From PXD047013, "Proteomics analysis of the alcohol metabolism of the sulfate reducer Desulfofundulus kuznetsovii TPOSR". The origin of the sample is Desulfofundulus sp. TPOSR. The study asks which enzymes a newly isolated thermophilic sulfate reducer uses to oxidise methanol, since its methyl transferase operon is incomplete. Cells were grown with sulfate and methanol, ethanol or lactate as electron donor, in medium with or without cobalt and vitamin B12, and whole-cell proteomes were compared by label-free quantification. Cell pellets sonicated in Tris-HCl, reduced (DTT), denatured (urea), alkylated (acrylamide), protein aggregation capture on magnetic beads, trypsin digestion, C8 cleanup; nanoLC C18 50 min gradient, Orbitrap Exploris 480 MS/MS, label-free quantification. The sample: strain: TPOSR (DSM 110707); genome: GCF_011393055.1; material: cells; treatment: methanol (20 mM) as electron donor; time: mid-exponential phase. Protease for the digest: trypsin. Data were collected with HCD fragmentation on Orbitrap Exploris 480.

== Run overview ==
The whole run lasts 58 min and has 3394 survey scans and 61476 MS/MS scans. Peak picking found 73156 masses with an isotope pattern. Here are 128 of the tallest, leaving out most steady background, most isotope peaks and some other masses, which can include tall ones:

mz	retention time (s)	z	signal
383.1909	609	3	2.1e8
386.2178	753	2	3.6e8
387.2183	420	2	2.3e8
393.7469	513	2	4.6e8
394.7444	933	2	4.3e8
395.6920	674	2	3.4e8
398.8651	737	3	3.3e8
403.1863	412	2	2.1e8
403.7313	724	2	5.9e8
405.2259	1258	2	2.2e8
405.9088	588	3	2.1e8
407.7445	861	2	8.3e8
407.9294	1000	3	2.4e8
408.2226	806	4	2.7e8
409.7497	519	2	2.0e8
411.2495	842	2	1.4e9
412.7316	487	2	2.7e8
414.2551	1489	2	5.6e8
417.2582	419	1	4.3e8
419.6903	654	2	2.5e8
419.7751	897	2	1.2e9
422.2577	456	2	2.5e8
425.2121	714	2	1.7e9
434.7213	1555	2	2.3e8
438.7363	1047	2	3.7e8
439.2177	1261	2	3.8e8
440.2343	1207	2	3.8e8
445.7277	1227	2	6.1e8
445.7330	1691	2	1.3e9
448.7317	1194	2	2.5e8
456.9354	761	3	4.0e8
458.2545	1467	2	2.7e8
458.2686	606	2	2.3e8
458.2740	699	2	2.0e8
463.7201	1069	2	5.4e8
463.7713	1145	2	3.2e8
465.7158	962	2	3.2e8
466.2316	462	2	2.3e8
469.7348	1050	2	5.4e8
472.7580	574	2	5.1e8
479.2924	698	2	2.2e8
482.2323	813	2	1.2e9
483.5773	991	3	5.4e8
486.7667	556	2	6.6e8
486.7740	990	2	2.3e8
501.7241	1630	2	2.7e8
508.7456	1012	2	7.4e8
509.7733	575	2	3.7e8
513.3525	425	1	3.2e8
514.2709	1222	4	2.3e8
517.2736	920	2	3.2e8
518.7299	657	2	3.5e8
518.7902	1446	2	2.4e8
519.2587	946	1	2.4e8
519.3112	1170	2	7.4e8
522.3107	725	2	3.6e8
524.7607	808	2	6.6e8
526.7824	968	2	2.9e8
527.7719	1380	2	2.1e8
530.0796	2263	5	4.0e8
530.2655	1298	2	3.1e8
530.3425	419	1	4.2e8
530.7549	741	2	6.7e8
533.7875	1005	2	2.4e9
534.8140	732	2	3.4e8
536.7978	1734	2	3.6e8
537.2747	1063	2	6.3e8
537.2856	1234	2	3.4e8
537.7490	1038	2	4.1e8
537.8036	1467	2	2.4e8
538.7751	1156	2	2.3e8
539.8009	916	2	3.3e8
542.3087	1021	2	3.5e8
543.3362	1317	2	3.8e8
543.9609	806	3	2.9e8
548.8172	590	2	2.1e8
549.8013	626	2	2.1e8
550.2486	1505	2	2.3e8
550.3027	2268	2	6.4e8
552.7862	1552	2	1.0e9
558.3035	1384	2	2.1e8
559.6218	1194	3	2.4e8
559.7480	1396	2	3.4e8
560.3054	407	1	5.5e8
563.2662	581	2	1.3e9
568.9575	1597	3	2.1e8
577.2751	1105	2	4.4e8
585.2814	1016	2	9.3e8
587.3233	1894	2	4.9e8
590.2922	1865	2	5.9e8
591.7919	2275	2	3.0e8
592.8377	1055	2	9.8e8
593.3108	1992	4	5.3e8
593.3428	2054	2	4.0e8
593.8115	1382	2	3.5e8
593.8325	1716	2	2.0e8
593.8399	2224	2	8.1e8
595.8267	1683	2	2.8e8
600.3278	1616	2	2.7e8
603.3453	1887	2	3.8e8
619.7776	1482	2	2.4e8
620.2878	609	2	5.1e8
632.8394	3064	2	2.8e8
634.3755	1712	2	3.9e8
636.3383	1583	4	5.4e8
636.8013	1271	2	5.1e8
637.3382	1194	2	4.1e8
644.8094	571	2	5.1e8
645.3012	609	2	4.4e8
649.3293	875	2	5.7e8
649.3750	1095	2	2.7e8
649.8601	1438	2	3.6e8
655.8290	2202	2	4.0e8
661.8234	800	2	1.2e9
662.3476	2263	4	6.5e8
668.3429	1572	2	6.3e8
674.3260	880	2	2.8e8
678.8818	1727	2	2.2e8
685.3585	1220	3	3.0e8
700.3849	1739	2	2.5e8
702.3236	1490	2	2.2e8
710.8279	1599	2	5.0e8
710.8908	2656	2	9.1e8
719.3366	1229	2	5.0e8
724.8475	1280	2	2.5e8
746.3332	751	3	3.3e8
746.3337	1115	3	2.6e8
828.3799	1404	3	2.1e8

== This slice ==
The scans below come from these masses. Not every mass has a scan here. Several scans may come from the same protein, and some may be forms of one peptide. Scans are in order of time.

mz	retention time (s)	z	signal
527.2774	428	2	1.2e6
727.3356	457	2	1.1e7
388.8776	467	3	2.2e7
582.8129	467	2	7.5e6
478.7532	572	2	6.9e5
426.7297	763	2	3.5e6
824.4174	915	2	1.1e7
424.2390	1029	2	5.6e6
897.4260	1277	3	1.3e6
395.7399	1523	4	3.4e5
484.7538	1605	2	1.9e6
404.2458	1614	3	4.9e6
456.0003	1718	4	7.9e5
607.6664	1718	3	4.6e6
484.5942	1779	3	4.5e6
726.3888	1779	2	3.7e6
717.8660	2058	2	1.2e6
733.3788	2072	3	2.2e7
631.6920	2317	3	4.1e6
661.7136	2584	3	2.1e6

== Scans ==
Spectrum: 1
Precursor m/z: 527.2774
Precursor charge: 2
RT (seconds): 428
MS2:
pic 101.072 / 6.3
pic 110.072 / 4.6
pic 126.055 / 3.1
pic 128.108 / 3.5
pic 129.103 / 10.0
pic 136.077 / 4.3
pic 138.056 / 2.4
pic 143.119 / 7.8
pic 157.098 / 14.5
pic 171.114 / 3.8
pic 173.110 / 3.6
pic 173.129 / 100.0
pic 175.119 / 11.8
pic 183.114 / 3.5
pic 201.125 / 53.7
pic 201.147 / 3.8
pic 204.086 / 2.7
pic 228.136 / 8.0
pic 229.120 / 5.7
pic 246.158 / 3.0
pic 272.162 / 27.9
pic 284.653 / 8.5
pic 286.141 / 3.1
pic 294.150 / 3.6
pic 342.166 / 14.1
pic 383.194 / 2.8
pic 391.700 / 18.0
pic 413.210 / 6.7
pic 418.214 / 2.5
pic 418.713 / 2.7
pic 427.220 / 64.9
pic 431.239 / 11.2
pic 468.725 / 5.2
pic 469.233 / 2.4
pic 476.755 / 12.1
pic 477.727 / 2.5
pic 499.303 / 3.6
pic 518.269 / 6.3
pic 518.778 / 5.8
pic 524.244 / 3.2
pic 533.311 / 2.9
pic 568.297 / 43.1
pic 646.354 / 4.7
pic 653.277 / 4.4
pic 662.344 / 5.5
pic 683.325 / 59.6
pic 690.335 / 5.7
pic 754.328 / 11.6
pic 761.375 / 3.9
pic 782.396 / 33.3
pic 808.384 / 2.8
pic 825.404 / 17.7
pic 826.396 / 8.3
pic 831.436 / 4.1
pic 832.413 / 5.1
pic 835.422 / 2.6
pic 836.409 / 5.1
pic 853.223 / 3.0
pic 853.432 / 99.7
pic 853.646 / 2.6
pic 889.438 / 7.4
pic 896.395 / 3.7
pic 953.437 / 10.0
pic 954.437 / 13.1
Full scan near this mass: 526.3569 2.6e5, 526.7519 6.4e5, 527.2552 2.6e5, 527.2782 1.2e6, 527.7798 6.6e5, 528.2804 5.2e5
Match: TVAVDHNAAR (confident)
From: Branched-chain amino acid ABC transporter permease (GFC01_16455, A0A6N7IXC4, Desulfofundulus thermobenzoicus)
Identified fragments: [(110.07, "immonium H"), (143.12, "internal-VA-CO"), (171.11, "internal-VA"), (173.13, "a2"), (175.12, "y1"), (183.11, "b2-H2O"), (201.13, "b2"), (246.16, "y2"), (272.16, "b3"), (284.65, "y5^2"), (286.14, "internal-AVD"), (342.17, "y6^2"), (391.70, "y7^2"), (418.21, "y8-H2O^2"), (418.71, "y8-H2O^2 isotope"), (427.22, "y8^2"), (431.24, "y4"), (476.76, "y9^2"), (518.27, "p-H2O^2"), (568.30, "y5"), (683.33, "y6"), (782.40, "y7"), (835.42, "y8-H2O"), (836.41, "y8-NH3"), (853.43, "y8")]

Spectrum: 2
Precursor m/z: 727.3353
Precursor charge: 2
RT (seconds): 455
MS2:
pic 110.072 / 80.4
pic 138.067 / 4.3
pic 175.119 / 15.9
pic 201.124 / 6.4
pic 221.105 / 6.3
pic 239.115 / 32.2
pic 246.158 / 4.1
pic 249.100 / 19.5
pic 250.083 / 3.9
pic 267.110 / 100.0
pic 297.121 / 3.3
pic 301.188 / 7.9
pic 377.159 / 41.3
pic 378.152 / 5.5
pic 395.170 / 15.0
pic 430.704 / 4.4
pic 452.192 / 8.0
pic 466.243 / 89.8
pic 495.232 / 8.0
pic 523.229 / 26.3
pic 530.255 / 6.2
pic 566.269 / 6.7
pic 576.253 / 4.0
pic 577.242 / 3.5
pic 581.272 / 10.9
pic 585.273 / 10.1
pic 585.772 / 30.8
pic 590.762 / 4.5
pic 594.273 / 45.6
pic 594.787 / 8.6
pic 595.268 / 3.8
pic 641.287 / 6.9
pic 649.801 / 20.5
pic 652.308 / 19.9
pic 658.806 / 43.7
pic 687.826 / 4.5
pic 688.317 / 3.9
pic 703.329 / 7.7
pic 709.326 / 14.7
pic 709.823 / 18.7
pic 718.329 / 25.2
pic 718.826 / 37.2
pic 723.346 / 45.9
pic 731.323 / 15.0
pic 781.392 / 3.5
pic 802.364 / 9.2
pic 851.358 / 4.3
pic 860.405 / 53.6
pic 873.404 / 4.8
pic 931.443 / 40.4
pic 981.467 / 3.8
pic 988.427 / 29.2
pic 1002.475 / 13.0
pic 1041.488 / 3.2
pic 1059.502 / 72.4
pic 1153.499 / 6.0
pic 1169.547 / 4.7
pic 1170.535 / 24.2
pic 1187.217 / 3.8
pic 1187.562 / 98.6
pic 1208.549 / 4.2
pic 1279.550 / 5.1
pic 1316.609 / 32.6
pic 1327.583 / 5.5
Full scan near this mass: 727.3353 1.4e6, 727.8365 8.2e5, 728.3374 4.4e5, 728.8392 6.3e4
Match: HEQGAAHAADGYAR (confident)
From: Acetolactate synthase (SAMN02745219_01104, A0A1M6E5E3, Desulfofundulus thermosubterraneus)
Identified fragments: [(110.07, "immonium H"), (175.12, "y1"), (239.12, "a2"), (246.16, "y2"), (249.10, "b2-H2O"), (267.11, "b2"), (377.16, "b3-H2O"), (395.17, "b3"), (430.70, "y8^2"), (452.19, "b4"), (466.24, "y4"), (495.23, "a5"), (523.23, "b5"), (530.26, "y11^2"), (576.25, "b6-H2O"), (577.24, "b6-NH3"), (581.27, "y5"), (585.27, "y12-H2O^2"), (585.77, "y12-NH3^2"), (649.80, "y13-H2O^2"), (652.31, "y6"), (658.81, "y13^2"), (703.33, "a7"), (718.33, "p-H2O^2"), (718.83, "p-NH3^2"), (723.35, "y7"), (731.32, "b7"), (802.36, "b8"), (860.41, "y8"), (873.40, "b9"), (931.44, "y9"), (988.43, "b10"), (1002.48, "y10"), (1041.49, "y11-H2O"), (1059.50, "y11"), (1169.55, "y12-H2O"), (1170.54, "y12-NH3"), (1187.56, "y12"), (1279.55, "b13"), (1316.61, "y13")]

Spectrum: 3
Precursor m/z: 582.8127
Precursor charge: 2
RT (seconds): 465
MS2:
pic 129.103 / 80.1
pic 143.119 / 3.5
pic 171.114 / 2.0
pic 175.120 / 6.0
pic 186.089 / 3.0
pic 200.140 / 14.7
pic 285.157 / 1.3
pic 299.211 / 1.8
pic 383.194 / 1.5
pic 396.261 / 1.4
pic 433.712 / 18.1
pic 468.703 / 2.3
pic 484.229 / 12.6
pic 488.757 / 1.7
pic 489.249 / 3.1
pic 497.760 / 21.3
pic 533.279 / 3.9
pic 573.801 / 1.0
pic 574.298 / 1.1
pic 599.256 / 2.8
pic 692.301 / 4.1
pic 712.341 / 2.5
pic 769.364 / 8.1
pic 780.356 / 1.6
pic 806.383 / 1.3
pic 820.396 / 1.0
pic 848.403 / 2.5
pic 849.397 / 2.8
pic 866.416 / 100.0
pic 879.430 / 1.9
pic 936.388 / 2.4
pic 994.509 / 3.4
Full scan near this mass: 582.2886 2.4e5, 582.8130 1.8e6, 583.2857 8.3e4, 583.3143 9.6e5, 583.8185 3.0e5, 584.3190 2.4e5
Match: VAKPGLDGHDR (confident)
From: Methylmalonyl-CoA mutase, C-terminal domain (SAMN02745219_00419, A0A1M6BJQ0, Desulfofundulus thermosubterraneus)
Identified fragments: [(143.12, "a2"), (171.11, "b2"), (175.12, "y1"), (200.14, "internal-AK"), (299.21, "b3"), (383.19, "internal-PGLD"), (396.26, "b4"), (433.71, "y8^2"), (484.23, "y4"), (488.76, "y9-H2O^2"), (489.25, "y9-NH3^2"), (497.76, "y9^2"), (533.28, "y10^2"), (574.30, "p-NH3^2"), (599.26, "y5"), (712.34, "y6"), (769.36, "y7"), (848.40, "y8-H2O"), (849.40, "y8-NH3"), (866.42, "y8"), (994.51, "y9")]

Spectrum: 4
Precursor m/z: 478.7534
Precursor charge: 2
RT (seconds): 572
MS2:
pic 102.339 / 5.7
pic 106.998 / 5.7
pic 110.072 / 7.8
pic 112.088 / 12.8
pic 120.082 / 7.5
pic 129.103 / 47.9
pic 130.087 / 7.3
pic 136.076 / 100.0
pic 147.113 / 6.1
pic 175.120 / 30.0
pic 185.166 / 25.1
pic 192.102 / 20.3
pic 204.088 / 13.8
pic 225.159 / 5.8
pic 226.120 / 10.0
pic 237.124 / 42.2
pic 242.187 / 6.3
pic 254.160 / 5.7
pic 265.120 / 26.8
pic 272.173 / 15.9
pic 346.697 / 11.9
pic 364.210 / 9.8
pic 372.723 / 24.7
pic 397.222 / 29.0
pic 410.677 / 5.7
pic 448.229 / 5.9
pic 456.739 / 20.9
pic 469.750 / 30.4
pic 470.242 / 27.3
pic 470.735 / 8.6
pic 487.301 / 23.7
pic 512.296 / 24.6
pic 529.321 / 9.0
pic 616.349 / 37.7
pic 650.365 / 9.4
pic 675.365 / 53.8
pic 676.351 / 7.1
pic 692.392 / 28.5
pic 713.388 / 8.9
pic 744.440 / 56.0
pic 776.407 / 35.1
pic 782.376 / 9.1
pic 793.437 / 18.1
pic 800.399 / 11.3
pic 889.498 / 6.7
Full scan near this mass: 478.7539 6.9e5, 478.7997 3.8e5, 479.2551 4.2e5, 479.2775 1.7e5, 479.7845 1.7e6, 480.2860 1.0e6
Match: YTYTRPR (confident)
From: Acetolactate synthase (SAMN02745219_01104, A0A1M6E5E3, Desulfofundulus thermosubterraneus)
Identified fragments: [(112.09, "immonium R-NH3"), (136.08, "immonium Y"), (175.12, "y1"), (237.12, "a2"), (254.16, "y2-H2O"), (265.12, "b2"), (272.17, "y2"), (346.70, "y5^2"), (397.22, "y6^2"), (469.75, "p-H2O^2"), (470.24, "p-NH3^2"), (512.30, "y4-NH3"), (529.32, "y4"), (675.37, "y5-NH3"), (692.39, "y5"), (776.41, "y6-NH3"), (793.44, "y6")]

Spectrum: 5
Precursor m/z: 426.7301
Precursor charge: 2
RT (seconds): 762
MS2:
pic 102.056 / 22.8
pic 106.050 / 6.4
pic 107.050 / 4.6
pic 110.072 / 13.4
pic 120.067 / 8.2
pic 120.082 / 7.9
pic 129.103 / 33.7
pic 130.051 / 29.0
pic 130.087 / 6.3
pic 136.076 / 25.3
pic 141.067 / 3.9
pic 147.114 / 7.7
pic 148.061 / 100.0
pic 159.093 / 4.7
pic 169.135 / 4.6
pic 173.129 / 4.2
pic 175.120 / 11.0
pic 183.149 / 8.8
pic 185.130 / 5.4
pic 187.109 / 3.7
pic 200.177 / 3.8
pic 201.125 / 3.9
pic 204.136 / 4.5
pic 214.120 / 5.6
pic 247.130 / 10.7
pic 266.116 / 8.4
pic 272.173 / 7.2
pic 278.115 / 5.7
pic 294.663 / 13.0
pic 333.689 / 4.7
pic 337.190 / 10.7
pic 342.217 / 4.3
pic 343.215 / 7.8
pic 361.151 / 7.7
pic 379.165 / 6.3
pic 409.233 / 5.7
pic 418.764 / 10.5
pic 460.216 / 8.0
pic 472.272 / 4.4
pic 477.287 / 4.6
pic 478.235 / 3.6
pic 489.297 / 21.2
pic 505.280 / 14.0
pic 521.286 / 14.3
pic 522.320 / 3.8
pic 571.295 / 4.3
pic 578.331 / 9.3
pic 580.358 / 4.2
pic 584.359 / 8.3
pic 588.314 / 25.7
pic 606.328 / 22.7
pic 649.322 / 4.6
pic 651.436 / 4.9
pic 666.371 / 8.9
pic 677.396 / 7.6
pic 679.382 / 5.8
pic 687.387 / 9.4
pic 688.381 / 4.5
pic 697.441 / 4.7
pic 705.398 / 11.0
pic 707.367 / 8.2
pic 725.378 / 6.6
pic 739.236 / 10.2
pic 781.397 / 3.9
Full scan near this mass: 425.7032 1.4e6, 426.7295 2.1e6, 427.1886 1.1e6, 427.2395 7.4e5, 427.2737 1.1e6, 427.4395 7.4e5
Match: KVNYTVE (fairly confident)
From: DNA-directed RNA polymerase subunit alpha (rpoA, A0A1M6GAI9, Desulfofundulus thermosubterraneus)
Identified fragments: [(102.06, "immonium E"), (130.05, "y1-H2O"), (136.08, "immonium Y"), (148.06, "y1"), (173.13, "internal-TV-CO"), (200.18, "a2"), (201.13, "internal-TV"), (214.12, "internal-VN"), (247.13, "y2"), (278.12, "internal-NY"), (294.66, "b5-H2O^2"), (342.22, "b3"), (361.15, "internal-NYT-H2O"), (379.17, "internal-NYT"), (477.29, "a4"), (478.24, "internal-VNYT"), (505.28, "b4"), (578.33, "a5"), (588.31, "b5-H2O"), (606.33, "b5"), (687.39, "b6-H2O"), (705.40, "b6")]

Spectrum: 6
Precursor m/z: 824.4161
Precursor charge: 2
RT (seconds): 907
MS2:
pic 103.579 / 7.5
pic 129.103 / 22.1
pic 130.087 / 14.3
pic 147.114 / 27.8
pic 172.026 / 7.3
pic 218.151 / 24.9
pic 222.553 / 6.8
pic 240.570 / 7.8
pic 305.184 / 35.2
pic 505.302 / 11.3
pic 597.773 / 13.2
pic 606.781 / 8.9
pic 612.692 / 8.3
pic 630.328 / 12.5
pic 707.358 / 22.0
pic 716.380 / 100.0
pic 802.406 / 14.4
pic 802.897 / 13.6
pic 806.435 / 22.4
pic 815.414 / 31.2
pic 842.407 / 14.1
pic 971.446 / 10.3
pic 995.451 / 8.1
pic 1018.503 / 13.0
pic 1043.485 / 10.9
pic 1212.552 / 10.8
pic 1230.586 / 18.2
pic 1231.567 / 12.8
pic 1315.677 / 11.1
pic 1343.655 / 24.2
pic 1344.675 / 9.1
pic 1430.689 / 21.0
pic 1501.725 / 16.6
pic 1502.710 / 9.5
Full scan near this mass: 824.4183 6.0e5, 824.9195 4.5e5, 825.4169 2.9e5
Match: TDGSIRPDEATSLSAK (confident)
From: DNA-directed RNA polymerase subunit alpha (rpoA, A0A1M6GAI9, Desulfofundulus thermosubterraneus)
Identified fragments: [(129.10, "y1-H2O"), (130.09, "y1-NH3"), (147.11, "y1"), (218.15, "y2"), (305.18, "y3"), (505.30, "y5"), (606.78, "b12-H2O^2"), (630.33, "b6"), (716.38, "y14^2"), (806.44, "y8"), (815.41, "p-H2O^2"), (842.41, "b8"), (971.45, "b9"), (1018.50, "y10"), (1212.55, "b12-H2O"), (1343.66, "b13"), (1430.69, "b14"), (1501.73, "b15")]

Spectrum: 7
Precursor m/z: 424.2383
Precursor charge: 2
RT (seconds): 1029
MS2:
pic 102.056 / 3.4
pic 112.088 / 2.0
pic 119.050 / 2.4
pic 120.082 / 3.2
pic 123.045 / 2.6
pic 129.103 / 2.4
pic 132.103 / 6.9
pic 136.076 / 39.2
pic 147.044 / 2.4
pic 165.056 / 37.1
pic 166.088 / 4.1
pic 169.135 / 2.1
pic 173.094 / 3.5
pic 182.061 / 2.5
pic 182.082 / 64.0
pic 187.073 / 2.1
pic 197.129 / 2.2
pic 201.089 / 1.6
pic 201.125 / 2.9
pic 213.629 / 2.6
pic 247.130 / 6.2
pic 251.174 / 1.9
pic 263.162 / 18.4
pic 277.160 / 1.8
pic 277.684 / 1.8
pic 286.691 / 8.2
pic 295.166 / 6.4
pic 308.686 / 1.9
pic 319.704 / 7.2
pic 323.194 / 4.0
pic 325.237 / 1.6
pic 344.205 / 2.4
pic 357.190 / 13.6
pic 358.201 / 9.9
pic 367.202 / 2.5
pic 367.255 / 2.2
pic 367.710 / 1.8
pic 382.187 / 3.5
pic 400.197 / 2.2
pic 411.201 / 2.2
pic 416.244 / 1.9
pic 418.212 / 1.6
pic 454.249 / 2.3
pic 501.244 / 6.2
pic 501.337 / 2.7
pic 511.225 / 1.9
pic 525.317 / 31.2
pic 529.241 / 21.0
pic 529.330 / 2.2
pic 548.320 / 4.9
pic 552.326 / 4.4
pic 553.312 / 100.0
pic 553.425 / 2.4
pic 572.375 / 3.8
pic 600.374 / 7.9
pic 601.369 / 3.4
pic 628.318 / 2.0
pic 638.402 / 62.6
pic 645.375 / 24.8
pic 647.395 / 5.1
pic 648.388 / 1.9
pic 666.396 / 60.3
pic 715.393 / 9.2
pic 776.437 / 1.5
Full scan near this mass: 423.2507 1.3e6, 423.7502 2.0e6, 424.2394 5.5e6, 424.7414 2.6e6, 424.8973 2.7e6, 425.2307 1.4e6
Match: AERPVIY (confident)
From: Acetolactate synthase (SAMN02745219_01104, A0A1M6E5E3, Desulfofundulus thermosubterraneus)
Identified fragments: [(102.06, "immonium E"), (112.09, "immonium R-NH3"), (136.08, "immonium Y"), (169.14, "internal-PV-CO"), (173.09, "a2"), (182.08, "y1"), (197.13, "internal-PV"), (201.09, "b2"), (277.16, "b5^2"), (295.17, "y2"), (357.19, "b3"), (454.25, "b4"), (525.32, "a5"), (553.31, "b5"), (638.40, "a6"), (647.40, "y5"), (648.39, "b6-H2O"), (666.40, "b6"), (776.44, "y6")]

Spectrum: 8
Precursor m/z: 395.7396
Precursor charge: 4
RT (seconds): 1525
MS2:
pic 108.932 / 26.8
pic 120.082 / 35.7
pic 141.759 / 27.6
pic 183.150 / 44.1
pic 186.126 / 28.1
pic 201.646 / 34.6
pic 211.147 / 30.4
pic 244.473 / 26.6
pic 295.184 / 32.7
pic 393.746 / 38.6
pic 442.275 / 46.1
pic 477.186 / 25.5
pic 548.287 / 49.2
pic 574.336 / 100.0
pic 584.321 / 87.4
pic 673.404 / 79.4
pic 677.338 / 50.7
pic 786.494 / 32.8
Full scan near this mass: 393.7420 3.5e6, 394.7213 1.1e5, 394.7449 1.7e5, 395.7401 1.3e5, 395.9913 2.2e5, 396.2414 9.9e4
Match: NVRVDIPLVGDVKR (fairly confident)
From: Acetolactate synthase (SAMN02745219_01104, A0A1M6E5E3, Desulfofundulus thermosubterraneus)
Identified fragments: [(183.15, "internal-IP-CO"), (186.13, "a2"), (201.65, "y3^2"), (211.15, "internal-IP"), (295.18, "y8^3"), (393.75, "y7^2"), (442.28, "y8^2"), (574.34, "y5"), (584.32, "b5"), (673.40, "y6"), (786.49, "y7")]

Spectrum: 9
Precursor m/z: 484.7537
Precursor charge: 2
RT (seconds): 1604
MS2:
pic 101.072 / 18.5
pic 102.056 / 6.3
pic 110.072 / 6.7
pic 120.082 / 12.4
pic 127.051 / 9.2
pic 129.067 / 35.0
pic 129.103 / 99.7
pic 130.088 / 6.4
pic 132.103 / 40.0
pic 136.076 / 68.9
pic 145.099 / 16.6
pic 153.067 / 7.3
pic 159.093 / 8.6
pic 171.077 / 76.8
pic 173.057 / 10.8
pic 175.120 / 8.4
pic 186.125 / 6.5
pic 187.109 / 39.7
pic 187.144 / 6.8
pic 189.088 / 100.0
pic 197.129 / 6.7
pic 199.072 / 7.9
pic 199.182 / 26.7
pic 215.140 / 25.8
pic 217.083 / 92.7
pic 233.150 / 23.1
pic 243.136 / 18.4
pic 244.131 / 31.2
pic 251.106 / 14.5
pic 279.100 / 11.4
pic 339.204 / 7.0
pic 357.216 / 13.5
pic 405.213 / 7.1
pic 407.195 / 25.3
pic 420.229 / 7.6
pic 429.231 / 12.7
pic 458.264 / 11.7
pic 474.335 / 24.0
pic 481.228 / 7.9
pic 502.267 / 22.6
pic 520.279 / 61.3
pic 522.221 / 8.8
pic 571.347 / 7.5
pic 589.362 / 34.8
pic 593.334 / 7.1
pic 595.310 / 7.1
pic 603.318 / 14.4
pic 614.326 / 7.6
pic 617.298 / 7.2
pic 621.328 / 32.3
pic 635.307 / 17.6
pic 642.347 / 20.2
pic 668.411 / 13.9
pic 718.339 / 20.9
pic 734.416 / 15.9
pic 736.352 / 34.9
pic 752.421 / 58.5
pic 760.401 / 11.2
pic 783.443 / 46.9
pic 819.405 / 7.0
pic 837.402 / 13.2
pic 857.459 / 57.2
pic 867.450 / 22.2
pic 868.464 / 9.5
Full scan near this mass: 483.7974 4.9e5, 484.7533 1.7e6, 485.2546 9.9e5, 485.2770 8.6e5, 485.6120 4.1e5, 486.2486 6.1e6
Match: TDYDKLTL (confident)
From: DNA-directed RNA polymerase subunit alpha (rpoA, A0A1M6GAI9, Desulfofundulus thermosubterraneus)
Identified fragments: [(132.10, "y1"), (136.08, "immonium Y"), (189.09, "a2"), (199.07, "b2-H2O"), (215.14, "y2-H2O"), (217.08, "b2"), (233.15, "y2"), (357.22, "internal-DKL"), (407.20, "internal-YDK"), (458.26, "internal-DKLT"), (474.34, "y4"), (520.28, "internal-YDKL"), (522.22, "internal-DYDK"), (571.35, "y5-H2O"), (589.36, "y5"), (718.34, "b6-H2O"), (734.42, "y6-H2O"), (736.35, "b6"), (752.42, "y6"), (837.40, "b7"), (867.45, "y7")]

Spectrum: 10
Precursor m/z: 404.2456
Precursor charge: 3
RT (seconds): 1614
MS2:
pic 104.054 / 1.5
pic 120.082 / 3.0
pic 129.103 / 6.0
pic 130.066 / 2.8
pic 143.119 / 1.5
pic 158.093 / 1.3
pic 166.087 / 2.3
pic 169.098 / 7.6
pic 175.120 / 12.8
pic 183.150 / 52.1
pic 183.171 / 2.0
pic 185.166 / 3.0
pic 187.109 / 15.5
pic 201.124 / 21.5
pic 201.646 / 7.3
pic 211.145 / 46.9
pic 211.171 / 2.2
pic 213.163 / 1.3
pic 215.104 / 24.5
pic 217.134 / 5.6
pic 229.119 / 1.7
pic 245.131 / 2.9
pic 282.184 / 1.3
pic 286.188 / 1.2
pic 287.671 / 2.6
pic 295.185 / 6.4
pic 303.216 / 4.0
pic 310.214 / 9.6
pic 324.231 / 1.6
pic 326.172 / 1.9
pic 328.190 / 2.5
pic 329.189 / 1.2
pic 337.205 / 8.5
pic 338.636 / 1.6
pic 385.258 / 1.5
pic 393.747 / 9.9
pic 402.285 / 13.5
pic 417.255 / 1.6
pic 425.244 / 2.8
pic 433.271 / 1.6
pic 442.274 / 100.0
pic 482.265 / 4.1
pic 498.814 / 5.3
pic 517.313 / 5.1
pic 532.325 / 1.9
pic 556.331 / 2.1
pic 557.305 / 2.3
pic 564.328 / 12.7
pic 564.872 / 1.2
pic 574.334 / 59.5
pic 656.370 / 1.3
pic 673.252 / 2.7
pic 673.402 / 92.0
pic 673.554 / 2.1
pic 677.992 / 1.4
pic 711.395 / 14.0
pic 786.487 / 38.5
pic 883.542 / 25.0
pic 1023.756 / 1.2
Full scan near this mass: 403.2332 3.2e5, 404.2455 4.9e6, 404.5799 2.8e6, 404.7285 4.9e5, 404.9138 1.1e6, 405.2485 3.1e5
Against scan 8, this peptide measures about 369.21 Da lighter. The peaks in common include that scan's y3^2, y5, y6, y7, y7^2, y8^2 and y8^3. Moved by the same mass: scan 8's b5 to 215.10 (b2 here).
Match: VDIPLVGDVKR (confident)
From: Acetolactate synthase (SAMN02745219_01104, A0A1M6E5E3, Desulfofundulus thermosubterraneus)
Identified fragments: [(158.09, "y1-NH3"), (175.12, "y1"), (183.15, "internal-IP-CO"), (185.17, "internal-LV-CO"), (187.11, "a2"), (201.12, "internal-DI-CO"), (201.65, "y3^2"), (211.15, "internal-IP"), (213.16, "internal-LV"), (215.10, "b2"), (229.12, "internal-DI"), (286.19, "y2-NH3"), (287.67, "y5^2"), (295.19, "y8^3"), (303.22, "y2"), (310.21, "internal-PLV"), (324.23, "internal-IPL"), (326.17, "internal-DIP"), (328.19, "b3"), (337.21, "y6^2"), (385.26, "y3-NH3"), (393.75, "y7^2"), (402.29, "y3"), (425.24, "b4"), (433.27, "y8-H2O^2"), (442.27, "y8^2"), (482.27, "internal-PLVGD"), (498.81, "y9^2"), (517.31, "y4"), (556.33, "y10^2"), (557.31, "y5-NH3"), (574.33, "y5"), (656.37, "y6-NH3"), (673.40, "y6"), (786.49, "y7"), (883.54, "y8")]

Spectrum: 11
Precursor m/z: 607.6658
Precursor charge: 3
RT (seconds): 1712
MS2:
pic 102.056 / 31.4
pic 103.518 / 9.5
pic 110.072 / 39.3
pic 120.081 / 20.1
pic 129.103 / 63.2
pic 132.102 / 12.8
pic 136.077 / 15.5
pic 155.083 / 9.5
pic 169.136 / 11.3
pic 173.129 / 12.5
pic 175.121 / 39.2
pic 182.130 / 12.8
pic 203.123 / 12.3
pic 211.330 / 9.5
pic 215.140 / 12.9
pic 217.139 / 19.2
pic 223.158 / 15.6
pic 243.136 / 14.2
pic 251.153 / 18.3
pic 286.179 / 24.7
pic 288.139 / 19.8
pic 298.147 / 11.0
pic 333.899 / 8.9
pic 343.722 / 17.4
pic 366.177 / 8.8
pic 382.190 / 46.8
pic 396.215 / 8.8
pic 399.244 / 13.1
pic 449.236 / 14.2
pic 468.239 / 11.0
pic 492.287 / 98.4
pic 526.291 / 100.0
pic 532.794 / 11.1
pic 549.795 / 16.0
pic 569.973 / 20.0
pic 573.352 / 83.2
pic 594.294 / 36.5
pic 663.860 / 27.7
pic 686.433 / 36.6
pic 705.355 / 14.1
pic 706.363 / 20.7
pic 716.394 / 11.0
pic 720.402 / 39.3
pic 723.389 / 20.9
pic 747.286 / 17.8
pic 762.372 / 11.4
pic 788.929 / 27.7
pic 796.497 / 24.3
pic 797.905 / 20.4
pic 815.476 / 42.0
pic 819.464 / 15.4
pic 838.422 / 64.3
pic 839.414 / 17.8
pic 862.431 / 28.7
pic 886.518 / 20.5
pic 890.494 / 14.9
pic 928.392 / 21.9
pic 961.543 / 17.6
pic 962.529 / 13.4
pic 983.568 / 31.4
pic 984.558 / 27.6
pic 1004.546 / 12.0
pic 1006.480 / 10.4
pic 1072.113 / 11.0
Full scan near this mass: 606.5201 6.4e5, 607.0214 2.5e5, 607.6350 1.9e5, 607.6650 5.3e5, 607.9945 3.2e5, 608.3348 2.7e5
Match: IMHIDIDPAEIGKNVR (confident)
From: Acetolactate synthase (SAMN02745219_01104, A0A1M6E5E3, Desulfofundulus thermosubterraneus)
Identified fragments: [(102.06, "immonium E"), (110.07, "immonium H"), (175.12, "y1"), (215.14, "internal-EI-CO"), (217.14, "a2"), (223.16, "internal-HI-CO"), (243.14, "internal-EI"), (251.15, "internal-HI"), (343.72, "y6^2"), (366.18, "internal-HID"), (382.19, "b3"), (399.24, "y7-H2O^2"), (468.24, "b8^2"), (492.29, "y9^2"), (526.29, "y14^3"), (549.80, "y10^2"), (569.97, "y15^3"), (573.35, "y5"), (663.86, "y12^2"), (686.43, "y6"), (720.40, "y13^2"), (723.39, "b6"), (788.93, "y14^2"), (815.48, "y7"), (838.42, "b7"), (886.52, "y8"), (983.57, "y9")]

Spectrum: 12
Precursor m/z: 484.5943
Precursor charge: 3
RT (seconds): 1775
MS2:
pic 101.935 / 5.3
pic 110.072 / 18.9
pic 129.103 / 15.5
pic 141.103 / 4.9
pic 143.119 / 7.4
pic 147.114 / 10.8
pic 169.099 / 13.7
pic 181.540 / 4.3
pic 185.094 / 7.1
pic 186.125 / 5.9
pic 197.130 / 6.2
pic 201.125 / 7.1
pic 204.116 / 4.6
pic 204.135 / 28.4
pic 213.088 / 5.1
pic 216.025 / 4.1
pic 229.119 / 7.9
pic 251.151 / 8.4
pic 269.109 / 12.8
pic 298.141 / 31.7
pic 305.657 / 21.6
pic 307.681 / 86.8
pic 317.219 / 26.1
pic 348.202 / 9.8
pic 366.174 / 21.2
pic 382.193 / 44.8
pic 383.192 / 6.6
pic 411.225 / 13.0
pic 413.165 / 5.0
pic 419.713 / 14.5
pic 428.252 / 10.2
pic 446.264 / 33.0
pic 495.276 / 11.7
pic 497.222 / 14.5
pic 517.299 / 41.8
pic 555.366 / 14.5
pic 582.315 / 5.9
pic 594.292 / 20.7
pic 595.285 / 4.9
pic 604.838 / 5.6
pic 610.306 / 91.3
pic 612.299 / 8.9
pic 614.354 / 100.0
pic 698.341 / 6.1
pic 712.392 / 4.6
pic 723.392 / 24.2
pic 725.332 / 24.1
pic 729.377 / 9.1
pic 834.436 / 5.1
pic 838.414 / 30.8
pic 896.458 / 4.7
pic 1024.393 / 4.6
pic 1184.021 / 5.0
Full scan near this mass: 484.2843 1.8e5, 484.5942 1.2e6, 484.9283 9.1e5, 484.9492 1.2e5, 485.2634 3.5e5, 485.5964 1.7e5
Relative to scan 11, this peptide measures about 369.21 Da lighter. Shared peaks include that scan's b3, b6 and b7. Shifted by that mass: that scan's y5 to 204.14 (y2 here), y6 to 317.22 (y3 here), y7 to 446.26 (y4 here), y8 to 517.30 (y5 here), y9 to 614.35 (y6 here).
Match: IMHIDIDPAEIGK (confident)
From: Acetolactate synthase (SAMN02745219_01104, A0A1M6E5E3, Desulfofundulus thermosubterraneus)
Identified fragments: [(110.07, "immonium H"), (129.10, "y1-H2O"), (141.10, "internal-PA-CO"), (147.11, "y1"), (169.10, "internal-PA"), (185.09, "internal-DP-CO"), (186.13, "y2-H2O"), (201.13, "internal-ID-CO"), (204.14, "y2"), (213.09, "internal-DP"), (229.12, "internal-ID"), (251.15, "internal-HI"), (269.11, "internal-MH"), (298.14, "internal-PAE"), (305.66, "b5^2"), (307.68, "y6^2"), (317.22, "y3"), (382.19, "b3"), (411.23, "internal-PAEI"), (419.71, "b7^2"), (428.25, "y4-H2O"), (446.26, "y4"), (495.28, "b4"), (497.22, "internal-MHID"), (517.30, "y5"), (610.31, "b5"), (614.35, "y6"), (723.39, "b6"), (729.38, "y7"), (838.41, "b7")]

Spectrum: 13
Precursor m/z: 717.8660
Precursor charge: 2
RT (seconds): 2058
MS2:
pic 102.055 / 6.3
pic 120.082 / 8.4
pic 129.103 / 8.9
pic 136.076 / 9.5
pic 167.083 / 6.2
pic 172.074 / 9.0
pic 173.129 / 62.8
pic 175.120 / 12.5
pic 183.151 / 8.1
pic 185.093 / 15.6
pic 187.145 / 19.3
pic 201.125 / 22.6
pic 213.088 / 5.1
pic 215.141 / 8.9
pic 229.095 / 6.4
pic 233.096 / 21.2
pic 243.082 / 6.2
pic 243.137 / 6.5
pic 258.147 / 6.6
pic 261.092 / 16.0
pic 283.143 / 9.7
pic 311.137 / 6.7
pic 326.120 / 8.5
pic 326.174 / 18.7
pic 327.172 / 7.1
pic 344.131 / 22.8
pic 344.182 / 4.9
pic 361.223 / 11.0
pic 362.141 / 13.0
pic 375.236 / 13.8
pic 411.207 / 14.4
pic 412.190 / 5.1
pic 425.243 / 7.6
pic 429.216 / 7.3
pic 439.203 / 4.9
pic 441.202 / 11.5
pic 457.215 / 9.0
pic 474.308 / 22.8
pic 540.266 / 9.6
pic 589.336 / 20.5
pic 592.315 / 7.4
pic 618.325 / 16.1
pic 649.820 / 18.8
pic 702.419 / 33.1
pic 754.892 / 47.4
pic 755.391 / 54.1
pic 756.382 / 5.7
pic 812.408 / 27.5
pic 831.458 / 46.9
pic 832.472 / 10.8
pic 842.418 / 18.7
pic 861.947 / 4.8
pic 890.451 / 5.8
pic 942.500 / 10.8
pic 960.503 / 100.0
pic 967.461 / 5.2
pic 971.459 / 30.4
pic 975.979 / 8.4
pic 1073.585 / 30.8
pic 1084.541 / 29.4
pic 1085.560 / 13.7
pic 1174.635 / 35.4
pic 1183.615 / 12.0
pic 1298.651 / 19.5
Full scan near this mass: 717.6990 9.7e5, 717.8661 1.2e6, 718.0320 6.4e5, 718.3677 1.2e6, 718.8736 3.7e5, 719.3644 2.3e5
Match: EMTIEELDLSVR (confident)
From: DNA-directed RNA polymerase subunit alpha (rpoA, A0A1M6GAI9, Desulfofundulus thermosubterraneus)
Identified fragments: [(102.06, "a1"), (175.12, "y1"), (233.10, "a2"), (243.08, "b2-H2O"), (261.09, "b2"), (326.17, "internal-TIE-H2O"), (344.13, "b3-H2O"), (344.18, "internal-TIE"), (361.22, "y3"), (362.14, "b3"), (457.22, "b4-H2O"), (474.31, "y4"), (589.34, "y5"), (702.42, "y6"), (831.46, "y7"), (942.50, "y8-H2O"), (960.50, "y8"), (1073.59, "y9"), (1174.64, "y10")]

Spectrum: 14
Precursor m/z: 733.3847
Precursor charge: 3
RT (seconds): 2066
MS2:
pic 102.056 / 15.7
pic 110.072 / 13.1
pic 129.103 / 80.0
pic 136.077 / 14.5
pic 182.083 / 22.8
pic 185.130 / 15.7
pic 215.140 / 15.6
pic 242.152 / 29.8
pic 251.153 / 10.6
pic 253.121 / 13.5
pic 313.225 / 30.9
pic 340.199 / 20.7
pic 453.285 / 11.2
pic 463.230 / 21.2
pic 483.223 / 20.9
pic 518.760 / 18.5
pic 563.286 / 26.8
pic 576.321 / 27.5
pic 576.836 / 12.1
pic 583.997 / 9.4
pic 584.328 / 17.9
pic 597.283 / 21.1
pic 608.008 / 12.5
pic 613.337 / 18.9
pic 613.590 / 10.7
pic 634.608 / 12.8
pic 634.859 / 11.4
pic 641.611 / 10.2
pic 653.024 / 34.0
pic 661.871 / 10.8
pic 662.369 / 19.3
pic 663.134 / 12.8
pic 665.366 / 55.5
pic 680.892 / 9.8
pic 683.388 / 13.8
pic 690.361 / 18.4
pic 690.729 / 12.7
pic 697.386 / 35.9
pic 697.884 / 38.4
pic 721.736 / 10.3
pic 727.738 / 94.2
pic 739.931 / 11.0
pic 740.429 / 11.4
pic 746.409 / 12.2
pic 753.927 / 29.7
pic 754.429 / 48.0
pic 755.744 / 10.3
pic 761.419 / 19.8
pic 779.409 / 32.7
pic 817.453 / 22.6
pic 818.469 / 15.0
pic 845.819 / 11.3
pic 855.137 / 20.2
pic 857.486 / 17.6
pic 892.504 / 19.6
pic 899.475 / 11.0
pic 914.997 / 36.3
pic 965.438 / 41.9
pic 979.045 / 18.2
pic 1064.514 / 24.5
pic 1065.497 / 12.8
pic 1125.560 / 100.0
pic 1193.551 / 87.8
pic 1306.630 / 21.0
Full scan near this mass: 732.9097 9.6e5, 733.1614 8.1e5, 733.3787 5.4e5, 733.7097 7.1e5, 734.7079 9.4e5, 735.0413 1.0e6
Match: AGDIIHDQDVEILNPDLHIA (fairly confident)
From: DNA-directed RNA polymerase subunit alpha (rpoA, A0A1M6GAI9, Desulfofundulus thermosubterraneus)
Identified fragments: [(102.06, "immonium E"), (110.07, "immonium H"), (185.13, "y2-H2O"), (340.20, "y3"), (453.29, "y4"), (463.23, "internal-PDLH"), (483.22, "b9^2"), (576.32, "internal-PDLHI"), (597.28, "b11^2"), (665.37, "y6"), (779.41, "y7"), (892.50, "y8"), (965.44, "b9"), (1064.51, "b10"), (1193.55, "b11"), (1306.63, "b12")]

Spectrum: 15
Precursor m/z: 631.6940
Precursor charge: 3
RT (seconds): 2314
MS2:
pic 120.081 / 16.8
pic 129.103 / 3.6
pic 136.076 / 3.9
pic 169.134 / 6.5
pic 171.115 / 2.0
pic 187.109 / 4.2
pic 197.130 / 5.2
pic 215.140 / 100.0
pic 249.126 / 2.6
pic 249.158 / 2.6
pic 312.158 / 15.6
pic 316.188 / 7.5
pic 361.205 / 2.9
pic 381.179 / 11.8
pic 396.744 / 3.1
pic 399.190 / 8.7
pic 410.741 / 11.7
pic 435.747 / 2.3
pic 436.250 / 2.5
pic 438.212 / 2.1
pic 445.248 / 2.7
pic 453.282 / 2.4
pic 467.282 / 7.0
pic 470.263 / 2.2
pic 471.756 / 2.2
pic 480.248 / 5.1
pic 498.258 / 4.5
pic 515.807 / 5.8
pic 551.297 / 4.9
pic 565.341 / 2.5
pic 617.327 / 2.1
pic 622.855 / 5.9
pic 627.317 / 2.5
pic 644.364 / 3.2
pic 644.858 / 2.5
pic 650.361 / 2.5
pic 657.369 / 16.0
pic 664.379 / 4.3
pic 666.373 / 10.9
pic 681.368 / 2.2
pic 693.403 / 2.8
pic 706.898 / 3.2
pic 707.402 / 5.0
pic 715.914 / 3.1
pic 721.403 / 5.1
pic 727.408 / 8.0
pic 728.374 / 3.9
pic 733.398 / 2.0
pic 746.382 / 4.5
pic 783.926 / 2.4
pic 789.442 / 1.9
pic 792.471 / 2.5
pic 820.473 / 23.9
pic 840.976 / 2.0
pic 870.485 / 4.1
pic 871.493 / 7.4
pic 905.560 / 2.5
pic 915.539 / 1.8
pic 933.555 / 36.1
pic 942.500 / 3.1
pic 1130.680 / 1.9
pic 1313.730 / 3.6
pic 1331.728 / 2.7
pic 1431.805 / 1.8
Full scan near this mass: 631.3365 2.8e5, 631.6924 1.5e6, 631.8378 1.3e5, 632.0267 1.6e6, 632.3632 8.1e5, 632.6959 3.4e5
Match: KGDHIIGVIPVDSVFTPV (confident)
From: DNA-directed RNA polymerase subunit alpha (rpoA, A0A1M6GAI9, Desulfofundulus thermosubterraneus)
Identified fragments: [(120.08, "immonium F"), (171.12, "internal-IG"), (187.11, "internal-SV"), (197.13, "y2-H2O"), (215.14, "y2"), (249.13, "internal-FT"), (312.16, "internal-PVD"), (316.19, "y3"), (361.21, "b7^2"), (399.19, "internal-PVDS"), (410.74, "b8^2"), (438.21, "b4"), (445.25, "y4-H2O"), (467.28, "b9^2"), (498.26, "internal-PVDSV"), (515.81, "b10^2"), (551.30, "b5"), (565.34, "b11^2"), (622.86, "b12^2"), (657.37, "b13-H2O^2"), (664.38, "b6"), (666.37, "b13^2"), (693.40, "a7"), (706.90, "b14-H2O^2"), (707.40, "b14-H2O^2 isotope"), (715.91, "b14^2"), (721.40, "b7"), (746.38, "y7-H2O"), (789.44, "b15^2"), (792.47, "a8"), (820.47, "b8"), (905.56, "a9"), (915.54, "b9-H2O"), (933.56, "b9"), (942.50, "y9-H2O"), (1313.73, "b13-H2O"), (1331.73, "b13")]

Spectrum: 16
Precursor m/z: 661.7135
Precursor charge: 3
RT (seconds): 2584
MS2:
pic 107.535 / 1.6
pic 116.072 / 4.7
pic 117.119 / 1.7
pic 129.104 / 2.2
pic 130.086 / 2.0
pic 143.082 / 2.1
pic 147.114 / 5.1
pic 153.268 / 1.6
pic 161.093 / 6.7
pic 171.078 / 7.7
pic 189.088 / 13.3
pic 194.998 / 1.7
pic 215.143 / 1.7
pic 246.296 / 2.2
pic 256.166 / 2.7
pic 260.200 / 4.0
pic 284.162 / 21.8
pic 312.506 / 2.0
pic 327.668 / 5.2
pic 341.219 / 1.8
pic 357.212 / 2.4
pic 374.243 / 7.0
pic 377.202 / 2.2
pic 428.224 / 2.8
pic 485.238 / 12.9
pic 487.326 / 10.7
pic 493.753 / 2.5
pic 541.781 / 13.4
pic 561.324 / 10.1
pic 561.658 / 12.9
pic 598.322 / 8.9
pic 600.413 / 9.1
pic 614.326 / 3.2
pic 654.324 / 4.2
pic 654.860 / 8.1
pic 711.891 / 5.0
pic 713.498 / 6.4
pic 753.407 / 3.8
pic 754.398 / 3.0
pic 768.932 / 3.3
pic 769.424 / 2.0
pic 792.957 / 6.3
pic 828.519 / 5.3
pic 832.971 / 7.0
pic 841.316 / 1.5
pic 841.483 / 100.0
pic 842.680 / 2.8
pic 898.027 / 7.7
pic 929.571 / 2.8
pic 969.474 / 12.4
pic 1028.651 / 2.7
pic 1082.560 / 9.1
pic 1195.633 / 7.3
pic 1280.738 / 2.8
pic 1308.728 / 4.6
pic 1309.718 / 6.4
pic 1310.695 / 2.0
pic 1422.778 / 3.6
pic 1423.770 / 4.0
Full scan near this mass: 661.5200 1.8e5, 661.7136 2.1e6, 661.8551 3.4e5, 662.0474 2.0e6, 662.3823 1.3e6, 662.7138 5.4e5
Match: STIPGVREDVTDIILNLK (confident)
From: DNA-directed RNA polymerase subunit alpha (rpoA, A0A1M6GAI9, Desulfofundulus thermosubterraneus)
Identified fragments: [(129.10, "y1-H2O"), (130.09, "y1-NH3"), (147.11, "y1"), (161.09, "a2"), (171.08, "b2-H2O"), (189.09, "b2"), (260.20, "y2"), (284.16, "b3-H2O"), (341.22, "internal-ILN"), (357.21, "y3-NH3"), (374.24, "y3"), (487.33, "y4"), (561.32, "y15^3"), (561.66, "y15^3 isotope"), (600.41, "y5"), (654.32, "internal-PGVRED"), (713.50, "y6"), (792.96, "y14^2"), (828.52, "y7"), (832.97, "y15-NH3^2"), (841.48, "y15^2"), (898.03, "y16^2"), (929.57, "y8"), (1028.65, "y9")]

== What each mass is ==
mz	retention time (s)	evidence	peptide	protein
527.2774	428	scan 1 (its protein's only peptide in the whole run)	TVAVDHNAAR	Branched-chain amino acid ABC transporter permease (A0A6N7IXC4) (rests on one peptide)
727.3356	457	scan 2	HEQGAAHAADGYAR	Acetolactate synthase (A0A1M6E5E3)
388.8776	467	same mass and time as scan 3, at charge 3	VAKPGLDGHDR	Methylmalonyl-CoA mutase, C-terminal domain (A0A1M6BJQ0)
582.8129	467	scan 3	VAKPGLDGHDR	Methylmalonyl-CoA mutase, C-terminal domain (A0A1M6BJQ0)
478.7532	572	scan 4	YTYTRPR	Acetolactate synthase (A0A1M6E5E3)
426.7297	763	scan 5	KVNYTVE	rpoA
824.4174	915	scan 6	TDGSIRPDEATSLSAK	rpoA
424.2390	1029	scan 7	AERPVIY	Acetolactate synthase (A0A1M6E5E3)
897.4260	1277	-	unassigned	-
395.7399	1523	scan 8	NVRVDIPLVGDVKR	Acetolactate synthase (A0A1M6E5E3)
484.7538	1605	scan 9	TDYDKLTL	rpoA
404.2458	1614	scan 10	VDIPLVGDVKR	Acetolactate synthase (A0A1M6E5E3)
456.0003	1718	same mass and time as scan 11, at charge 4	IMHIDIDPAEIGKNVR	Acetolactate synthase (A0A1M6E5E3)
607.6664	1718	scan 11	IMHIDIDPAEIGKNVR	Acetolactate synthase (A0A1M6E5E3)
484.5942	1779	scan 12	IMHIDIDPAEIGK	Acetolactate synthase (A0A1M6E5E3)
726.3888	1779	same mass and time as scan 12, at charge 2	IMHIDIDPAEIGK	Acetolactate synthase (A0A1M6E5E3)
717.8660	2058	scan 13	EMTIEELDLSVR	rpoA
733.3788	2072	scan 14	AGDIIHDQDVEILNPDLHIA	rpoA
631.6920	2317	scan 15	KGDHIIGVIPVDSVFTPV	rpoA
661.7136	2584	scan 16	STIPGVREDVTDIILNLK	rpoA

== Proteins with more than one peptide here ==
- Scans 2, 4, 7, 8, 10, 11 and 12: 7 peptides of Acetolactate synthase (SAMN02745219_01104, A0A1M6E5E3, Desulfofundulus thermosubterraneus). These scans cover residues 48-61, 202-208, 296-322 and 394-400 of its 552 residues.
- Scans 5, 6, 9, 13, 14, 15 and 16: 7 peptides of DNA-directed RNA polymerase subunit alpha (rpoA, A0A1M6GAI9, Desulfofundulus thermosubterraneus). These scans cover residues 66-83, 109-128, 156-173, 175-181, 189-196, 200-215 and 250-261 of its 315 residues.